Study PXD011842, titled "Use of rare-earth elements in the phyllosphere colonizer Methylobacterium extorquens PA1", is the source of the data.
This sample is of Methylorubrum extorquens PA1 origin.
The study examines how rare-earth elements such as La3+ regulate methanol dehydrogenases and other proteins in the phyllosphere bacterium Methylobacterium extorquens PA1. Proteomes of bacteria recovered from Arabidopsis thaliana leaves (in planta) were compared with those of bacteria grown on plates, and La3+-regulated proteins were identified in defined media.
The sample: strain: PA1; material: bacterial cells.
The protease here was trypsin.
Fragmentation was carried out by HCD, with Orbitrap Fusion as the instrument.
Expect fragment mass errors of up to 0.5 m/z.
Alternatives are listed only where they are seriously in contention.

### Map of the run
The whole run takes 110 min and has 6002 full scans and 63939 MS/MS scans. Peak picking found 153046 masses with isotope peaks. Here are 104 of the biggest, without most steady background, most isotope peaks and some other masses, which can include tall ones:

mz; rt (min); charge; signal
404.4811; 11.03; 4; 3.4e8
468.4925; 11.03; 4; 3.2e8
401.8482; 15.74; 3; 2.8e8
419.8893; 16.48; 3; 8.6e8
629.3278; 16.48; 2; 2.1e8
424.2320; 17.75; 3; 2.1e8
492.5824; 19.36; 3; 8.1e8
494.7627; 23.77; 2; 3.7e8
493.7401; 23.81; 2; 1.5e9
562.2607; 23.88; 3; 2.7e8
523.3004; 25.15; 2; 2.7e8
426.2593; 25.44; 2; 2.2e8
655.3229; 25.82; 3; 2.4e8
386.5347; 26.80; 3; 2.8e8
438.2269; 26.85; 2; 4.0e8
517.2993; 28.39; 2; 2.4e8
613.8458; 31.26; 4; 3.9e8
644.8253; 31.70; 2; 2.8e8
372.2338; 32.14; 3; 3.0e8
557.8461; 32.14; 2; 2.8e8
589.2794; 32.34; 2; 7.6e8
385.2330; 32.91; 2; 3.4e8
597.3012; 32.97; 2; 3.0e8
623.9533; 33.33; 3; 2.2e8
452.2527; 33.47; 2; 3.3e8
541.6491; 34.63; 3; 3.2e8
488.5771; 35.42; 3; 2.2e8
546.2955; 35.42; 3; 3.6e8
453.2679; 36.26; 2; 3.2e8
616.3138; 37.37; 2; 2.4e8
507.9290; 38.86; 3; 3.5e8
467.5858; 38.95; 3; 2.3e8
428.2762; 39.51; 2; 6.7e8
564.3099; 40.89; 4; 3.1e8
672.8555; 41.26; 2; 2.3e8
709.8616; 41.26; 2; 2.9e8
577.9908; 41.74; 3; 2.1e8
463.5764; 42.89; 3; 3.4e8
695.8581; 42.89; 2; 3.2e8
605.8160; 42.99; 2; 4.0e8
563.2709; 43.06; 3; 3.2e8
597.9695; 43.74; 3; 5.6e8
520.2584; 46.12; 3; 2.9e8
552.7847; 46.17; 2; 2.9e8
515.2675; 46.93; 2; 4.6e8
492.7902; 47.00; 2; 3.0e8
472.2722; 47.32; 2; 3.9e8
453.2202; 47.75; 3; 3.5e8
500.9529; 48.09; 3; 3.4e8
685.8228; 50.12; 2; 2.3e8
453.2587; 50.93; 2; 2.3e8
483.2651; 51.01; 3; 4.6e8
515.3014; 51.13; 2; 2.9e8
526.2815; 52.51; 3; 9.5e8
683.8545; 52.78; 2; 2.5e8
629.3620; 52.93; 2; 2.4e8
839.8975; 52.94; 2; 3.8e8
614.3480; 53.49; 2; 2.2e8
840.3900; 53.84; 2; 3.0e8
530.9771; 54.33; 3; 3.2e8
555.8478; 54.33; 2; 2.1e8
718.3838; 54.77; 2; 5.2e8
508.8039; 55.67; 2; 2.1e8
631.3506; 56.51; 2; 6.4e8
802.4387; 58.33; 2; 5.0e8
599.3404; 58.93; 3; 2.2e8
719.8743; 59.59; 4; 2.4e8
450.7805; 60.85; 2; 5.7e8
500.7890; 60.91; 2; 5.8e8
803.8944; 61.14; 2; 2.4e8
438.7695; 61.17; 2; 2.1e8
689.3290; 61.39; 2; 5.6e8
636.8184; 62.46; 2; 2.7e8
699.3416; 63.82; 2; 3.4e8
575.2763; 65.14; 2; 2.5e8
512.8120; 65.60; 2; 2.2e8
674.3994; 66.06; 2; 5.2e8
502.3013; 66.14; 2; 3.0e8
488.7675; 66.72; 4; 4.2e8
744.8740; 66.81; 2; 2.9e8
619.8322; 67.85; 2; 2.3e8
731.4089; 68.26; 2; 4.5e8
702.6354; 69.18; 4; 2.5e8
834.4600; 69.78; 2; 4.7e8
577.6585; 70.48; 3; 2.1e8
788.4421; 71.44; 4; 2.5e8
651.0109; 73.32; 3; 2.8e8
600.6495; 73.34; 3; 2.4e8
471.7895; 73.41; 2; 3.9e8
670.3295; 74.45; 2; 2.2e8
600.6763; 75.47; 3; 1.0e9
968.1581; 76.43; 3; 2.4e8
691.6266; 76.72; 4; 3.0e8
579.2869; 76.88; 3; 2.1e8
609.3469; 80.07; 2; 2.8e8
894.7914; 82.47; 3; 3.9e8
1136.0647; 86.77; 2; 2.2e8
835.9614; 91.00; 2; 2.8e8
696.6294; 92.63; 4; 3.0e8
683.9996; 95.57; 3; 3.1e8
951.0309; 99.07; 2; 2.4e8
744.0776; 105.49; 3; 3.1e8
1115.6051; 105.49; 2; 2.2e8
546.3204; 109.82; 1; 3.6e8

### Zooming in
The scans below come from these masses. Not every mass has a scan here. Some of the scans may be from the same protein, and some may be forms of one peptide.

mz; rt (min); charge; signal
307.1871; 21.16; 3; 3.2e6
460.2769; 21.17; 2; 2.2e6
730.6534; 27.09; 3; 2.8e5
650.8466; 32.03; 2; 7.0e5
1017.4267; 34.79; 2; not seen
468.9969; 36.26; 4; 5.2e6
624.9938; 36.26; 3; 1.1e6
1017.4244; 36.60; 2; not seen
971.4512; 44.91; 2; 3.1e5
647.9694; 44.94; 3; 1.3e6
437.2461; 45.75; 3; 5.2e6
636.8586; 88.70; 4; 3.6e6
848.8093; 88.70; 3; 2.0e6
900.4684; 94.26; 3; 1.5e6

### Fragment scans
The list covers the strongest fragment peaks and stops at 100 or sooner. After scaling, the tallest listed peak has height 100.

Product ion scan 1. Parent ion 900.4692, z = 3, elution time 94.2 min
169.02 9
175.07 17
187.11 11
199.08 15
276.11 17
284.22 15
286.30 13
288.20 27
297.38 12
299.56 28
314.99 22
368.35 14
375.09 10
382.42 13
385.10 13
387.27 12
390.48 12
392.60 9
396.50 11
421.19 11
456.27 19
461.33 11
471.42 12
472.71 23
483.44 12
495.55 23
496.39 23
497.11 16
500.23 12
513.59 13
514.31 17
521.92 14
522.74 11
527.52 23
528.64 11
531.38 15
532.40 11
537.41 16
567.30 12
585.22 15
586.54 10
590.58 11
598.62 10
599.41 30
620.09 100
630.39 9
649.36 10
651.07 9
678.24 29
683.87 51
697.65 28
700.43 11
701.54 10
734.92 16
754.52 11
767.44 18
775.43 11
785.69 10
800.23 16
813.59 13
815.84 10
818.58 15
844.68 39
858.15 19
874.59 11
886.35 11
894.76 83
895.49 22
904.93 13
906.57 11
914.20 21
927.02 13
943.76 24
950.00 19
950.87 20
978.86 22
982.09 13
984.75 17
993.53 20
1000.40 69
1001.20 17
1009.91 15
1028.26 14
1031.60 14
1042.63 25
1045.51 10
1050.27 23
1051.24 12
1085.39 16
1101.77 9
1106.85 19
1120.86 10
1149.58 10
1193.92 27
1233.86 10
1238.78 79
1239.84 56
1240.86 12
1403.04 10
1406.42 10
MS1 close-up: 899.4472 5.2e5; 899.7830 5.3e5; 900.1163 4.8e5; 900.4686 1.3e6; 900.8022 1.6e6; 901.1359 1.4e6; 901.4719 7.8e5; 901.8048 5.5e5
Explained peaks: y1 (175.07), b3-H2O (297.38), y4 (390.48), y5 (461.33), b5-NH3 (514.31), b5 (531.38), y6 (598.62), y12 2+ (620.09), y14 2+ (683.87), y7 (697.65), y16 2+ (800.23), y8 (844.68), parent-H2O 3+ (894.76), y18 2+ (914.20), y9 (943.76), y20 2+ (1000.40), y10 (1042.63), y22 2+ (1085.39), b11 (1101.77), y12 (1238.78), y12 M+1 (1239.84)
Peptide: QSVSEAVTALDMTGAPVVVFVHAGTGR, confident
From: Ribosome hibernation promoting factor (raiA, A0A1S1P060, Methylorubrum extorquens)

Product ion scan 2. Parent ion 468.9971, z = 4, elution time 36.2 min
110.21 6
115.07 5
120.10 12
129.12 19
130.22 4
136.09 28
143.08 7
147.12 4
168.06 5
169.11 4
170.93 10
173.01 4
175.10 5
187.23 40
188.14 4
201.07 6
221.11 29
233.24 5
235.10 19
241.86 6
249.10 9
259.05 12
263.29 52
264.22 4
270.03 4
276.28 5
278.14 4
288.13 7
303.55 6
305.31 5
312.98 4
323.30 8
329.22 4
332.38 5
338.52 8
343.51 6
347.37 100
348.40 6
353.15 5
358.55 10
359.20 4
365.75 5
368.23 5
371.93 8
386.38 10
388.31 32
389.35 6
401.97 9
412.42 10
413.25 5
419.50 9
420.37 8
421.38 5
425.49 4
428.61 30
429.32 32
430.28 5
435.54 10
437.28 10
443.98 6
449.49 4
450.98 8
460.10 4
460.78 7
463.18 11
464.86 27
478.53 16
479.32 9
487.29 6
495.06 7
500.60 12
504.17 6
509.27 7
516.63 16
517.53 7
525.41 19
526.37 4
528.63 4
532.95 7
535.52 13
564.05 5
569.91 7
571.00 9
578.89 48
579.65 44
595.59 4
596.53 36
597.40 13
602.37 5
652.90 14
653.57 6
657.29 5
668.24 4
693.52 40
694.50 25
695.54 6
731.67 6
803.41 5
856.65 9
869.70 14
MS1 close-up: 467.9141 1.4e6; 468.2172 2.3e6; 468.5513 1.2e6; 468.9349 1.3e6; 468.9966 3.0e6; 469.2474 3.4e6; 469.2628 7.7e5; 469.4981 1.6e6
Explained peaks: Imm-H (110.21), Imm-F (120.10), Imm-Y (136.09), y5 2+ (263.29), a3 (305.31), y7 2+ (347.37), y4 (388.31), y4 M+1 (389.35), parent-H2O 4+ (464.86), y9 2+ (478.53), b10-H2O 2+ (500.60), y5 (525.41), y5 M+1 (526.37), y6 (596.53), y6 M+1 (597.40), y7 (693.52), y8 (856.65)
Peptide: QGFKTGEAVVYPAHGVGR, fairly confident
From: CarD family transcriptional regulator (BK022_12415, A0A1S1P0B5, Methylorubrum extorquens)

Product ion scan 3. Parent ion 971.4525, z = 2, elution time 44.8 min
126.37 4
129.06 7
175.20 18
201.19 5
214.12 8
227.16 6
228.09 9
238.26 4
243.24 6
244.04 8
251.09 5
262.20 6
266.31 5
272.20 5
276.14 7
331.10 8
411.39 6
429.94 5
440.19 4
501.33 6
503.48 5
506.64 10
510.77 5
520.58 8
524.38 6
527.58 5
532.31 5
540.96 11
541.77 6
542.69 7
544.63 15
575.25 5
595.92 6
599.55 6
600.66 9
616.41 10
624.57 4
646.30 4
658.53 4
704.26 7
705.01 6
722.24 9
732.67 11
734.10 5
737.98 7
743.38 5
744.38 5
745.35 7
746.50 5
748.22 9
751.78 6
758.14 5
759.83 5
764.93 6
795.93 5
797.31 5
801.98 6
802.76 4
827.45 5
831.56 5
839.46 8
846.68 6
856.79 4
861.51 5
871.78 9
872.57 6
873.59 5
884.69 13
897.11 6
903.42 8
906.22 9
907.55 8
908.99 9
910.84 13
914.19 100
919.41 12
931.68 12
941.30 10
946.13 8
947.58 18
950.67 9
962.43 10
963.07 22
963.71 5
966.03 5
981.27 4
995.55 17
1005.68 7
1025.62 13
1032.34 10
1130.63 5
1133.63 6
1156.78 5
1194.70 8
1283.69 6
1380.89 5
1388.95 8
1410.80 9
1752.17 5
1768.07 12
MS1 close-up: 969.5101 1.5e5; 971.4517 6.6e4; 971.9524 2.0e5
Explained peaks: y1 (175.20), a2 (201.19), b4 (532.31), b15 2+ (884.69), y15 2+ (914.19), b8 (947.58), parent-H2O 2+ (962.43), y8 (995.55), y10 (1194.70), b11-H2O (1283.69), y12 (1410.80), b15 (1768.07)
Peptide: DLFRSEAQPEQSYSER, fairly confident
From: CarD family transcriptional regulator (BK022_12415, A0A1S1P0B5, Methylorubrum extorquens)

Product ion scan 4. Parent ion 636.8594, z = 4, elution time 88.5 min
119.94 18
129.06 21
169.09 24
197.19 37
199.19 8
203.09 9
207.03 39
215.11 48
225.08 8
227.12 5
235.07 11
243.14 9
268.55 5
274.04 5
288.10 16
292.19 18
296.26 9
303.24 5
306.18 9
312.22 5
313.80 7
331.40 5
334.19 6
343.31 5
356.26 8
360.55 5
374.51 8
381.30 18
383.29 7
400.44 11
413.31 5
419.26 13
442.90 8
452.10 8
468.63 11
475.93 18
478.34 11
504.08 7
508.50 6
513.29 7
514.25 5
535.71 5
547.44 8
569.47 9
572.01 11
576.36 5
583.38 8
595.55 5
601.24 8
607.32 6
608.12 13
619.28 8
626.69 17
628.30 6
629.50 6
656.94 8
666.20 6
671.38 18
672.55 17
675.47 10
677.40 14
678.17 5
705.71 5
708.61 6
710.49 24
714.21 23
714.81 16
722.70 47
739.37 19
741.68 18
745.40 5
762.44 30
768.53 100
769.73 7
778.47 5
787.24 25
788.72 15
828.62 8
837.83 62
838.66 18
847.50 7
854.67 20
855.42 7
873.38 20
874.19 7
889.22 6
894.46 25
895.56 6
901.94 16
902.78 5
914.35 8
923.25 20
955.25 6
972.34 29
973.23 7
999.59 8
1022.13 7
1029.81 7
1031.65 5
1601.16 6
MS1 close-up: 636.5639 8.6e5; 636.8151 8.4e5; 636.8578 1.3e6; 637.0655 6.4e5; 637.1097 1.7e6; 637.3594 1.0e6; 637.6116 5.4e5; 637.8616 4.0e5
Explained peaks: y1-H2O (129.06), a2 (215.11), b2-H2O (225.08), b2 (243.14), b3-H2O (312.22), y3 (331.40), y10 2+ (572.01), y11 2+ (607.32), y6 (675.47), y18 3+ (677.40), y13 2+ (722.70), y20 3+ (739.37), y21 3+ (768.53), y14 2+ (787.24), y15 2+ (837.83), y16 2+ (894.46), y9 (1029.81)
Peptide: EISSVNKITETEALKLIEQSLAK, confident
From: CarD family transcriptional regulator (BK022_12415, A0A1S1P0B5, Methylorubrum extorquens)

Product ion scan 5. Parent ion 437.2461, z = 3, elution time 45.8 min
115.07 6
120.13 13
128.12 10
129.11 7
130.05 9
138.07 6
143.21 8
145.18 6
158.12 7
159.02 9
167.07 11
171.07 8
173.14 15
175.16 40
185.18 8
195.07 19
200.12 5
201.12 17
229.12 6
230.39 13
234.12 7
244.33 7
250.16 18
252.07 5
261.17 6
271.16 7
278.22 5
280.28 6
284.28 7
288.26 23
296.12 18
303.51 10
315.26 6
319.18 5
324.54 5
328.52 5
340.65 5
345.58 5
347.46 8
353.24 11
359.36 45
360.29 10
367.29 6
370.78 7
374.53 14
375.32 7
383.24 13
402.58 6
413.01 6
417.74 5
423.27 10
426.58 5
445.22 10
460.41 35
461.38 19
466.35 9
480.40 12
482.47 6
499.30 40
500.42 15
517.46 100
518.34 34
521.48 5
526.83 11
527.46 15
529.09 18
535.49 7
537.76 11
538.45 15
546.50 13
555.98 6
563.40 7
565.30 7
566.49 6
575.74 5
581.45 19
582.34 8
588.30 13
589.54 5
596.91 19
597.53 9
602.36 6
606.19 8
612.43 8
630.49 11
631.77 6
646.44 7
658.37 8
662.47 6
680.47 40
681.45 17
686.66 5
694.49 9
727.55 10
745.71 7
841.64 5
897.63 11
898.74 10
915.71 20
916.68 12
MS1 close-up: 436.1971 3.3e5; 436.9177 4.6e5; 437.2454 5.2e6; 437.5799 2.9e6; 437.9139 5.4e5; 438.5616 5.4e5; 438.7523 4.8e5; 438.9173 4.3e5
Explained peaks: a2 (173.14), y1 (175.16), y2 (288.26), y3 (359.36), y3 M+1 (360.29), y4 (460.41), y5 (517.46), y5 M+1 (518.34), y10 2+ (526.83), y6 (630.49), b7-H2O (662.47), b7 (680.47), b7 M+1 (681.45), y7-H2O (727.55), y9-H2O (897.63), y9 (915.71), y9 M+1 (916.68)
Peptide: VTGHGLDLGTALR, confident
From: Ribosome hibernation promoting factor (raiA, A0A1S1P060, Methylorubrum extorquens)

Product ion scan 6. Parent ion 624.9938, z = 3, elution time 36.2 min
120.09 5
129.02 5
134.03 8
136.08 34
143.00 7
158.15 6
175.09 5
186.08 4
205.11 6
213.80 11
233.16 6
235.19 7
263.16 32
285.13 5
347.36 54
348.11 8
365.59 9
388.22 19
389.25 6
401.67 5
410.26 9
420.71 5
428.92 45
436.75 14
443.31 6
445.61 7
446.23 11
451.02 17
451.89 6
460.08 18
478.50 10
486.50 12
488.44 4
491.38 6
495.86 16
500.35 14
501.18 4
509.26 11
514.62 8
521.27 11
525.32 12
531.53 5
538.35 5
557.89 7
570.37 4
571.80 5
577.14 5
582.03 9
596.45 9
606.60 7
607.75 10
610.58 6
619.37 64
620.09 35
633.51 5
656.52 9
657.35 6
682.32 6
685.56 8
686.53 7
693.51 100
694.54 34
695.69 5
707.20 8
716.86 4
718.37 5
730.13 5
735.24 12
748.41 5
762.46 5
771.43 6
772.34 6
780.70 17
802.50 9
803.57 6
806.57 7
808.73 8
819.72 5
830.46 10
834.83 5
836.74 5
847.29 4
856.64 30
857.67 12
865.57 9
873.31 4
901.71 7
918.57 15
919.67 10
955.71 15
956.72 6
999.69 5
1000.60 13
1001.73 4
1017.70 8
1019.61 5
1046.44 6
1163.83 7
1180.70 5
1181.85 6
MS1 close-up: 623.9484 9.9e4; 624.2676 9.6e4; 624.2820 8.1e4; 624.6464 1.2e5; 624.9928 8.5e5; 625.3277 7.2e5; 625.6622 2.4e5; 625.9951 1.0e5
Same neutral mass as scan 2, in a different charge state and at about the same time. Recurring here: scan 2's y4, y5, y5 2+, y6, y7, y7 2+, y8 and y9 2+.
Explained peaks: Imm-F (120.09), Imm-Y (136.08), y1 (175.09), b2 (186.08), y5 2+ (263.16), y7 2+ (347.36), y4 (388.22), y4 M+1 (389.25), b8 2+ (410.26), y8 2+ (428.92), b4-H2O (443.31), b9-H2O 2+ (451.02), b9 2+ (460.08), y9 2+ (478.50), b10-H2O 2+ (500.35), b10 2+ or b15-H2O 3+ (509.26), y15 3+ (514.62), y5 (525.32), b11-H2O 2+ (582.03), y6 (596.45), y13 2+ (656.52), y7 (693.51), y7 M+1 (694.54), y14 2+ (707.20), b7 (748.41), b8-NH3 (802.50), y8 (856.64), y8 M+1 (857.67), b9 (918.57), b9 M+1 (919.67), y9 (955.71), y9 M+1 (956.72), b10 (1017.70), b11 (1180.70)
Peptide: QGFKTGEAVVYPAHGVGR, confident
From: CarD family transcriptional regulator (BK022_12415, A0A1S1P0B5, Methylorubrum extorquens)

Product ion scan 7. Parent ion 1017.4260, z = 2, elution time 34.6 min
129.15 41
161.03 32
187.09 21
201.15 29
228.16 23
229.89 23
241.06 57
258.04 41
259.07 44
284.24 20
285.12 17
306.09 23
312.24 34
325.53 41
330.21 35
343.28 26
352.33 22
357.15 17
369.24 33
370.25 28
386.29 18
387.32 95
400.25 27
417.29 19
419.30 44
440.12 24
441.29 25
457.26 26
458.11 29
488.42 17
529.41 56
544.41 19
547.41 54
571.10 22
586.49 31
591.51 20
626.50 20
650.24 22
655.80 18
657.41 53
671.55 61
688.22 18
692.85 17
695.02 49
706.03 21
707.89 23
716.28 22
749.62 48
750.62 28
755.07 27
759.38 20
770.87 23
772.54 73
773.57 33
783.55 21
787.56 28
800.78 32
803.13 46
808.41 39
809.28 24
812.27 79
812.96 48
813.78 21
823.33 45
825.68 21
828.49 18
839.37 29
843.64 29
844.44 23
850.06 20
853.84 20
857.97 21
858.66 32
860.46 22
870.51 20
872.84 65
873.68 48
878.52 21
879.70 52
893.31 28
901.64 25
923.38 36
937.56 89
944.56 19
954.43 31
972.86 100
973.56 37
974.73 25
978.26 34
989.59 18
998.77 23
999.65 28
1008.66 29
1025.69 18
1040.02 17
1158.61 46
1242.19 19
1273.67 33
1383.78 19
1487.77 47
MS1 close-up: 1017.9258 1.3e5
Explained peaks: b4 (386.29), y4 (419.30), b5 (457.26), y5 (547.41), b6 (586.49), b7 (657.41), b14 2+ (695.02), b8 (772.54), b8 M+1 (773.57), b9 (843.64), b18 2+ (937.56), a10 (944.56), parent-H2O 2+ (1008.66), b12 (1158.61), b13 (1273.67), b15 (1487.77)
Peptide: AKADAEADAEGEDDVQEEAA, confident
From: CarD family transcriptional regulator (BK022_12415, A0A1S1P0B5, Methylorubrum extorquens)

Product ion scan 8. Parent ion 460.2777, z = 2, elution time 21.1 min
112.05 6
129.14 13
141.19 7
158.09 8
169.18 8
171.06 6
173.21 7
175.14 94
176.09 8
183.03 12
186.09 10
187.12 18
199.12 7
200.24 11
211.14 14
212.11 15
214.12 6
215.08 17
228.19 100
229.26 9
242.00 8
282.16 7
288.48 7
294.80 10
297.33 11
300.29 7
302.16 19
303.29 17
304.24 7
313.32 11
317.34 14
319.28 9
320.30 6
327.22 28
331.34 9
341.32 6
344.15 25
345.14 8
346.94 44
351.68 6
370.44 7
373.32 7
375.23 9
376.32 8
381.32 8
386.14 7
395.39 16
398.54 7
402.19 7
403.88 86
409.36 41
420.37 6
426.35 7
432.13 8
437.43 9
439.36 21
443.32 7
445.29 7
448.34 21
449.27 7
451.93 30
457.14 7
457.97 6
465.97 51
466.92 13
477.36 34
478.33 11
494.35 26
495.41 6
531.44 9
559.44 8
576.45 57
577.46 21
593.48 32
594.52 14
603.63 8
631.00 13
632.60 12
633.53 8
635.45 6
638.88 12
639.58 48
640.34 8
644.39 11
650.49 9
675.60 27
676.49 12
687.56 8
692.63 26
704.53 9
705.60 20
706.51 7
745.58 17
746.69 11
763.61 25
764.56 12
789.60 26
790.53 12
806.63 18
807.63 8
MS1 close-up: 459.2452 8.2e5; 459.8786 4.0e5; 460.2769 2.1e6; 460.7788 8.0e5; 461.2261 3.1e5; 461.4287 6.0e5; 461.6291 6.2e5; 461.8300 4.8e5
Explained peaks: y1 (175.14), a2 (200.24), b2-NH3 (211.14), b2 (228.19), y4 2+ (297.33), y2-H2O (313.32), b3 (327.22), y2 (331.34), y5 2+ (346.94), y6 2+ (403.88), b4 (426.35), y3-NH3 (477.36), y3-NH3 M+1 (478.33), y3 (494.35), y3 M+1 (495.41), y4 (593.48), y4 M+1 (594.52), b6 (745.58), b6 M+1 (746.69), y6 (806.63), y6 M+1 (807.63)
Peptide: INVVYRR, confident
From: Ribosome hibernation promoting factor (raiA, A0A1S1P060, Methylorubrum extorquens)

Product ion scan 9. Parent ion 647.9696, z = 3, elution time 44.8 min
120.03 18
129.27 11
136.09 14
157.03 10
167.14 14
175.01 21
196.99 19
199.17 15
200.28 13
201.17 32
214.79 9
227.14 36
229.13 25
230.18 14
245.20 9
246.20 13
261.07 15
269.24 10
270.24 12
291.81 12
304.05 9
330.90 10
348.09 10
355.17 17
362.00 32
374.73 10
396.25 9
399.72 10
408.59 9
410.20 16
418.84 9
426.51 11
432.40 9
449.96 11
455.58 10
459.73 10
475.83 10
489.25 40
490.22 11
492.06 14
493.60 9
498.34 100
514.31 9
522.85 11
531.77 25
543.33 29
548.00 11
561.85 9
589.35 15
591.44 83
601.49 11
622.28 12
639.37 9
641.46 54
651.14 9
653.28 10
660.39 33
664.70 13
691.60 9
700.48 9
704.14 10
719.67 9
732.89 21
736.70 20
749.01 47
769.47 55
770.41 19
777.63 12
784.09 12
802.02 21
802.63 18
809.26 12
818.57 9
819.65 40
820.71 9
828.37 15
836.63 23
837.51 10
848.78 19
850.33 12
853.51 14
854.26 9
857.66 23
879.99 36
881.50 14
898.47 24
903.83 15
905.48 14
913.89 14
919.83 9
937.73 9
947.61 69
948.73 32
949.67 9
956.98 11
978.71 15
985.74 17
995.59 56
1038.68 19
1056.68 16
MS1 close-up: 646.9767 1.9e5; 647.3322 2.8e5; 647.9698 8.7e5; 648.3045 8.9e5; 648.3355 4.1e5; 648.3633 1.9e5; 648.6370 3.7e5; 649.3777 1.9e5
Explained peaks: a2 (201.17), y8 2+ (498.34), b9 2+ (522.85), a5 (591.44), y5 (641.46), y6 (769.47), y6 M+1 (770.41), y13 2+ (784.09), b7 or b14 2+ (819.65), y14 2+ (857.66), y7-NH3 (881.50), y7 (898.47), b8 (947.61), b8 M+1 (948.73), y8 (995.59)
Peptide: DLFRSEAQPEQSYSER, confident
From: CarD family transcriptional regulator (BK022_12415, A0A1S1P0B5, Methylorubrum extorquens)

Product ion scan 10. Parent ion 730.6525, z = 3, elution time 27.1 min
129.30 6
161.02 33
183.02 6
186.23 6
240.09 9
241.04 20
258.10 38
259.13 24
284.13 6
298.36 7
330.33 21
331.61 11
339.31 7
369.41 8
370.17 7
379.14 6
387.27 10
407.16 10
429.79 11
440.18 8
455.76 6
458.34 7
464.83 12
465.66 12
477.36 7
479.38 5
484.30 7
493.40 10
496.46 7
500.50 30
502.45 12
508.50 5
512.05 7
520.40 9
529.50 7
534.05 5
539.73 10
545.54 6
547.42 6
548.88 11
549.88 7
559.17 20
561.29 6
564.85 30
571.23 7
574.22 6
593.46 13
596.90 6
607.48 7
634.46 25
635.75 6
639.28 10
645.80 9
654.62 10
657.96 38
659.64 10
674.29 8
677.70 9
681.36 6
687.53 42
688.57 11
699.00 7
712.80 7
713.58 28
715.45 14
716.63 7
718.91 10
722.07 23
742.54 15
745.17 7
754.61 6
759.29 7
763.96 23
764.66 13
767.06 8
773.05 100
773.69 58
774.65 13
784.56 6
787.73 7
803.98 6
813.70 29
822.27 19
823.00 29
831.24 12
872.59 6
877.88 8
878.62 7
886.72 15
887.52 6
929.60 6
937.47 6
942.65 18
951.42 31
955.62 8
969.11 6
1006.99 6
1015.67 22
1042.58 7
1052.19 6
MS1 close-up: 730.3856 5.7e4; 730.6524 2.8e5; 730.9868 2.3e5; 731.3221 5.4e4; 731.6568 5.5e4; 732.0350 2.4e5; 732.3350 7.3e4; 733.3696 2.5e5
Against scan 7, this peptide measures about 156.10 Da heavier. The peaks in common include scan 7's y5. Moved by the same mass, divided by the ion's charge: scan 7's b6 to 742.54 (b7 here), b14 2+ to 773.05 (b15 2+ here), b18 2+ to 1015.67 (b19 2+ here).
Explained peaks: a1 (129.30), y2 (161.02), b3-NH3 (339.31), b9 2+ (464.83), b10 2+ (500.50), y5 (547.42), b16 3+ (548.88), b11 2+ (564.85), b12 2+ (593.46), b13 2+ (657.96), b19 3+ (677.70), b14 2+ (715.45), b7 (742.54), b15-H2O 2+ (763.96), b15 2+ (773.05), b8 or b16-H2O 2+ (813.70), b17 2+ (886.72), b19 2+ (1015.67)
Peptide: RAKADAEADAEGEDDVQEEAA, confident
From: CarD family transcriptional regulator (BK022_12415, A0A1S1P0B5, Methylorubrum extorquens)

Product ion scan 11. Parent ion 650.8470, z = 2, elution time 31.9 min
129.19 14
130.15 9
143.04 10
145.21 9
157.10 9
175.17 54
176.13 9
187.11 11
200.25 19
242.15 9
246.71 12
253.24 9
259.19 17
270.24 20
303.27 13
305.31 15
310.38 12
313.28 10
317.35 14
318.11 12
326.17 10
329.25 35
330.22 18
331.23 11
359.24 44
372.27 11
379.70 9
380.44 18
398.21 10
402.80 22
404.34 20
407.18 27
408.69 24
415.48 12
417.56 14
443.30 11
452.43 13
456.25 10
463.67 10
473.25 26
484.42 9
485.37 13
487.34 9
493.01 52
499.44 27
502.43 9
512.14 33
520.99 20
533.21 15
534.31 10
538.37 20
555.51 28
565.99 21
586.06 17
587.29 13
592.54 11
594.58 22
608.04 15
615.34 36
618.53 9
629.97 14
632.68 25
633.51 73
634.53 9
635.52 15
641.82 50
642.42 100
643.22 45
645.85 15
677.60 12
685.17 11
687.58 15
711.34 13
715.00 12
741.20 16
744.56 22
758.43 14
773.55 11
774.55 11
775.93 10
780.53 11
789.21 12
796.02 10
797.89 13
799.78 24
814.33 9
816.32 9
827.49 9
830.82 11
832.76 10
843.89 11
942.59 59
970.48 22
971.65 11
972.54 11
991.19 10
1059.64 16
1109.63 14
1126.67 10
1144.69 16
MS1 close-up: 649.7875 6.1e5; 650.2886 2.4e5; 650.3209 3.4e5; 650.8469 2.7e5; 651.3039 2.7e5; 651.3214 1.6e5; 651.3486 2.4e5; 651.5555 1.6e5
Explained peaks: none
Peptide: none found

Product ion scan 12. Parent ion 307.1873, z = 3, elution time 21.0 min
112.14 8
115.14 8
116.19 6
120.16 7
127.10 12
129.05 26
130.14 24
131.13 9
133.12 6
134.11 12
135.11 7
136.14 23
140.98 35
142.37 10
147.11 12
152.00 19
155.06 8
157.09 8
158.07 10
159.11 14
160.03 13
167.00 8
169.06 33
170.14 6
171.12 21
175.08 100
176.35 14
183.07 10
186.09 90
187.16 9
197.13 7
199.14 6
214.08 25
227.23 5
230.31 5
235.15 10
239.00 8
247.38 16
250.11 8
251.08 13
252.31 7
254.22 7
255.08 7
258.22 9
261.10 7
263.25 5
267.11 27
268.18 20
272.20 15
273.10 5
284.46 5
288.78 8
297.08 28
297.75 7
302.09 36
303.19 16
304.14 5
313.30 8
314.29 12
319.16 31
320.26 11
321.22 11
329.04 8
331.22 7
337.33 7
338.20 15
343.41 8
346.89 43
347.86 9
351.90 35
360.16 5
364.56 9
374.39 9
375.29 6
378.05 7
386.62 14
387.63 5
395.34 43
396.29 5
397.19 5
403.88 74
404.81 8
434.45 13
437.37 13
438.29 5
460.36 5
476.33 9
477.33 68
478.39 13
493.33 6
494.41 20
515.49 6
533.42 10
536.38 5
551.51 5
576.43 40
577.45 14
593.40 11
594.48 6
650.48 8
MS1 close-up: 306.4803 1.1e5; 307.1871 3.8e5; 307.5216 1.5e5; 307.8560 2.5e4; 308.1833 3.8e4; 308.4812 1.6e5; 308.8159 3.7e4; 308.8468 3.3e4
Same neutral mass as scan 8, at another charge and at about the same time. Recurring here: that scan's y1, y2, y3, y4, y4 2+, y5 2+ and y6 2+.
Explained peaks: Imm-Y (136.14), y1 (175.08), y4 2+ (297.08), y2 (331.22), y5 2+ (346.89), y6 2+ (403.88), y3 (494.41), y4 (593.40)
Peptide: INVVYRR, confident
From: Ribosome hibernation promoting factor (raiA, A0A1S1P060, Methylorubrum extorquens)

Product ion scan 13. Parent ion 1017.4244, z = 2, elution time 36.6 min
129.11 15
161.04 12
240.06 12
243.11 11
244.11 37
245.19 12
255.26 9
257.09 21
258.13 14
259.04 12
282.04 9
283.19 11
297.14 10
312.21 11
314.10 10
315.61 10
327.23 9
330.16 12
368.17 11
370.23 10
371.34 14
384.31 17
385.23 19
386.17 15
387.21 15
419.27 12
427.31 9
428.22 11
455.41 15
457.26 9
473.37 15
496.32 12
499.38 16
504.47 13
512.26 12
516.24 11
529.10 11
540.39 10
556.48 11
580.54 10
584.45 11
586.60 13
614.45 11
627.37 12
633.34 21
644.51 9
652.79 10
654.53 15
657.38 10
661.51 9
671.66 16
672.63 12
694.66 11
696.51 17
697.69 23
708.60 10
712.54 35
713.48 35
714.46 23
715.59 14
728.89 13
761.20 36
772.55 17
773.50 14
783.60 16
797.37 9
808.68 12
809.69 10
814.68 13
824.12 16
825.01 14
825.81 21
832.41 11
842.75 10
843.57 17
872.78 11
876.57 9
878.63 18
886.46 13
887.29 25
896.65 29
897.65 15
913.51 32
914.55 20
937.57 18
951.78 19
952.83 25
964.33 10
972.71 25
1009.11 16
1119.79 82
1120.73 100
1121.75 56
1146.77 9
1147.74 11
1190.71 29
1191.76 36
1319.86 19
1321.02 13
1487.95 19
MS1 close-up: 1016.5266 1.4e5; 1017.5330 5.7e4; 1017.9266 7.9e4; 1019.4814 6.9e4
Same precursor as scan 7, but 2 min later. Recurring here: that scan's b6, b7, b8, b9, b15 and y4.
Explained peaks: y4 (419.27), b6 (586.60), b7 (657.38), b8 (772.55), b9 (843.57), y8 (876.57), b10 (972.71), y11 (1191.76), b15 (1487.95)
Peptide: AKADAEADAEGEDDVQEEAA, confident
From: CarD family transcriptional regulator (BK022_12415, A0A1S1P0B5, Methylorubrum extorquens)

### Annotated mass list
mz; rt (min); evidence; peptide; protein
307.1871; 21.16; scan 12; INVVYRR; raiA
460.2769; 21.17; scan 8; INVVYRR; raiA
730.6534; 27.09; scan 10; RAKADAEADAEGEDDVQEEAA; CarD family transcriptional regulator (A0A1S1P0B5)
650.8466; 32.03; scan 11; unlabelled; -
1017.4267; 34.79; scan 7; AKADAEADAEGEDDVQEEAA; CarD family transcriptional regulator (A0A1S1P0B5)
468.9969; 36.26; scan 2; QGFKTGEAVVYPAHGVGR; CarD family transcriptional regulator (A0A1S1P0B5)
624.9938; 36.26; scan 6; QGFKTGEAVVYPAHGVGR; CarD family transcriptional regulator (A0A1S1P0B5)
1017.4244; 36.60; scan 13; AKADAEADAEGEDDVQEEAA; CarD family transcriptional regulator (A0A1S1P0B5)
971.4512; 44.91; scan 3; DLFRSEAQPEQSYSER; CarD family transcriptional regulator (A0A1S1P0B5)
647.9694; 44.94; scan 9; DLFRSEAQPEQSYSER; CarD family transcriptional regulator (A0A1S1P0B5)
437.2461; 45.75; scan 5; VTGHGLDLGTALR; raiA
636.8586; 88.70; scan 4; EISSVNKITETEALKLIEQSLAK; CarD family transcriptional regulator (A0A1S1P0B5)
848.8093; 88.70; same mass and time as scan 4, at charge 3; EISSVNKITETEALKLIEQSLAK; CarD family transcriptional regulator (A0A1S1P0B5)
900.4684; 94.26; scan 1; QSVSEAVTALDMTGAPVVVFVHAGTGR; raiA

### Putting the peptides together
- Scans 1, 5, 8 and 12: 3 peptides of Ribosome hibernation promoting factor (raiA, A0A1S1P060, Methylorubrum extorquens). These scans cover residues 6-18 and 154-187 of its 202 residues.
- Scans 2, 3, 4, 6, 7, 9, 10 and 13: 5 peptides of CarD family transcriptional regulator (BK022_12415, A0A1S1P0B5, Methylorubrum extorquens). These scans cover residues 13-30, 122-137, 150-172 and 176-196 of its 196 residues.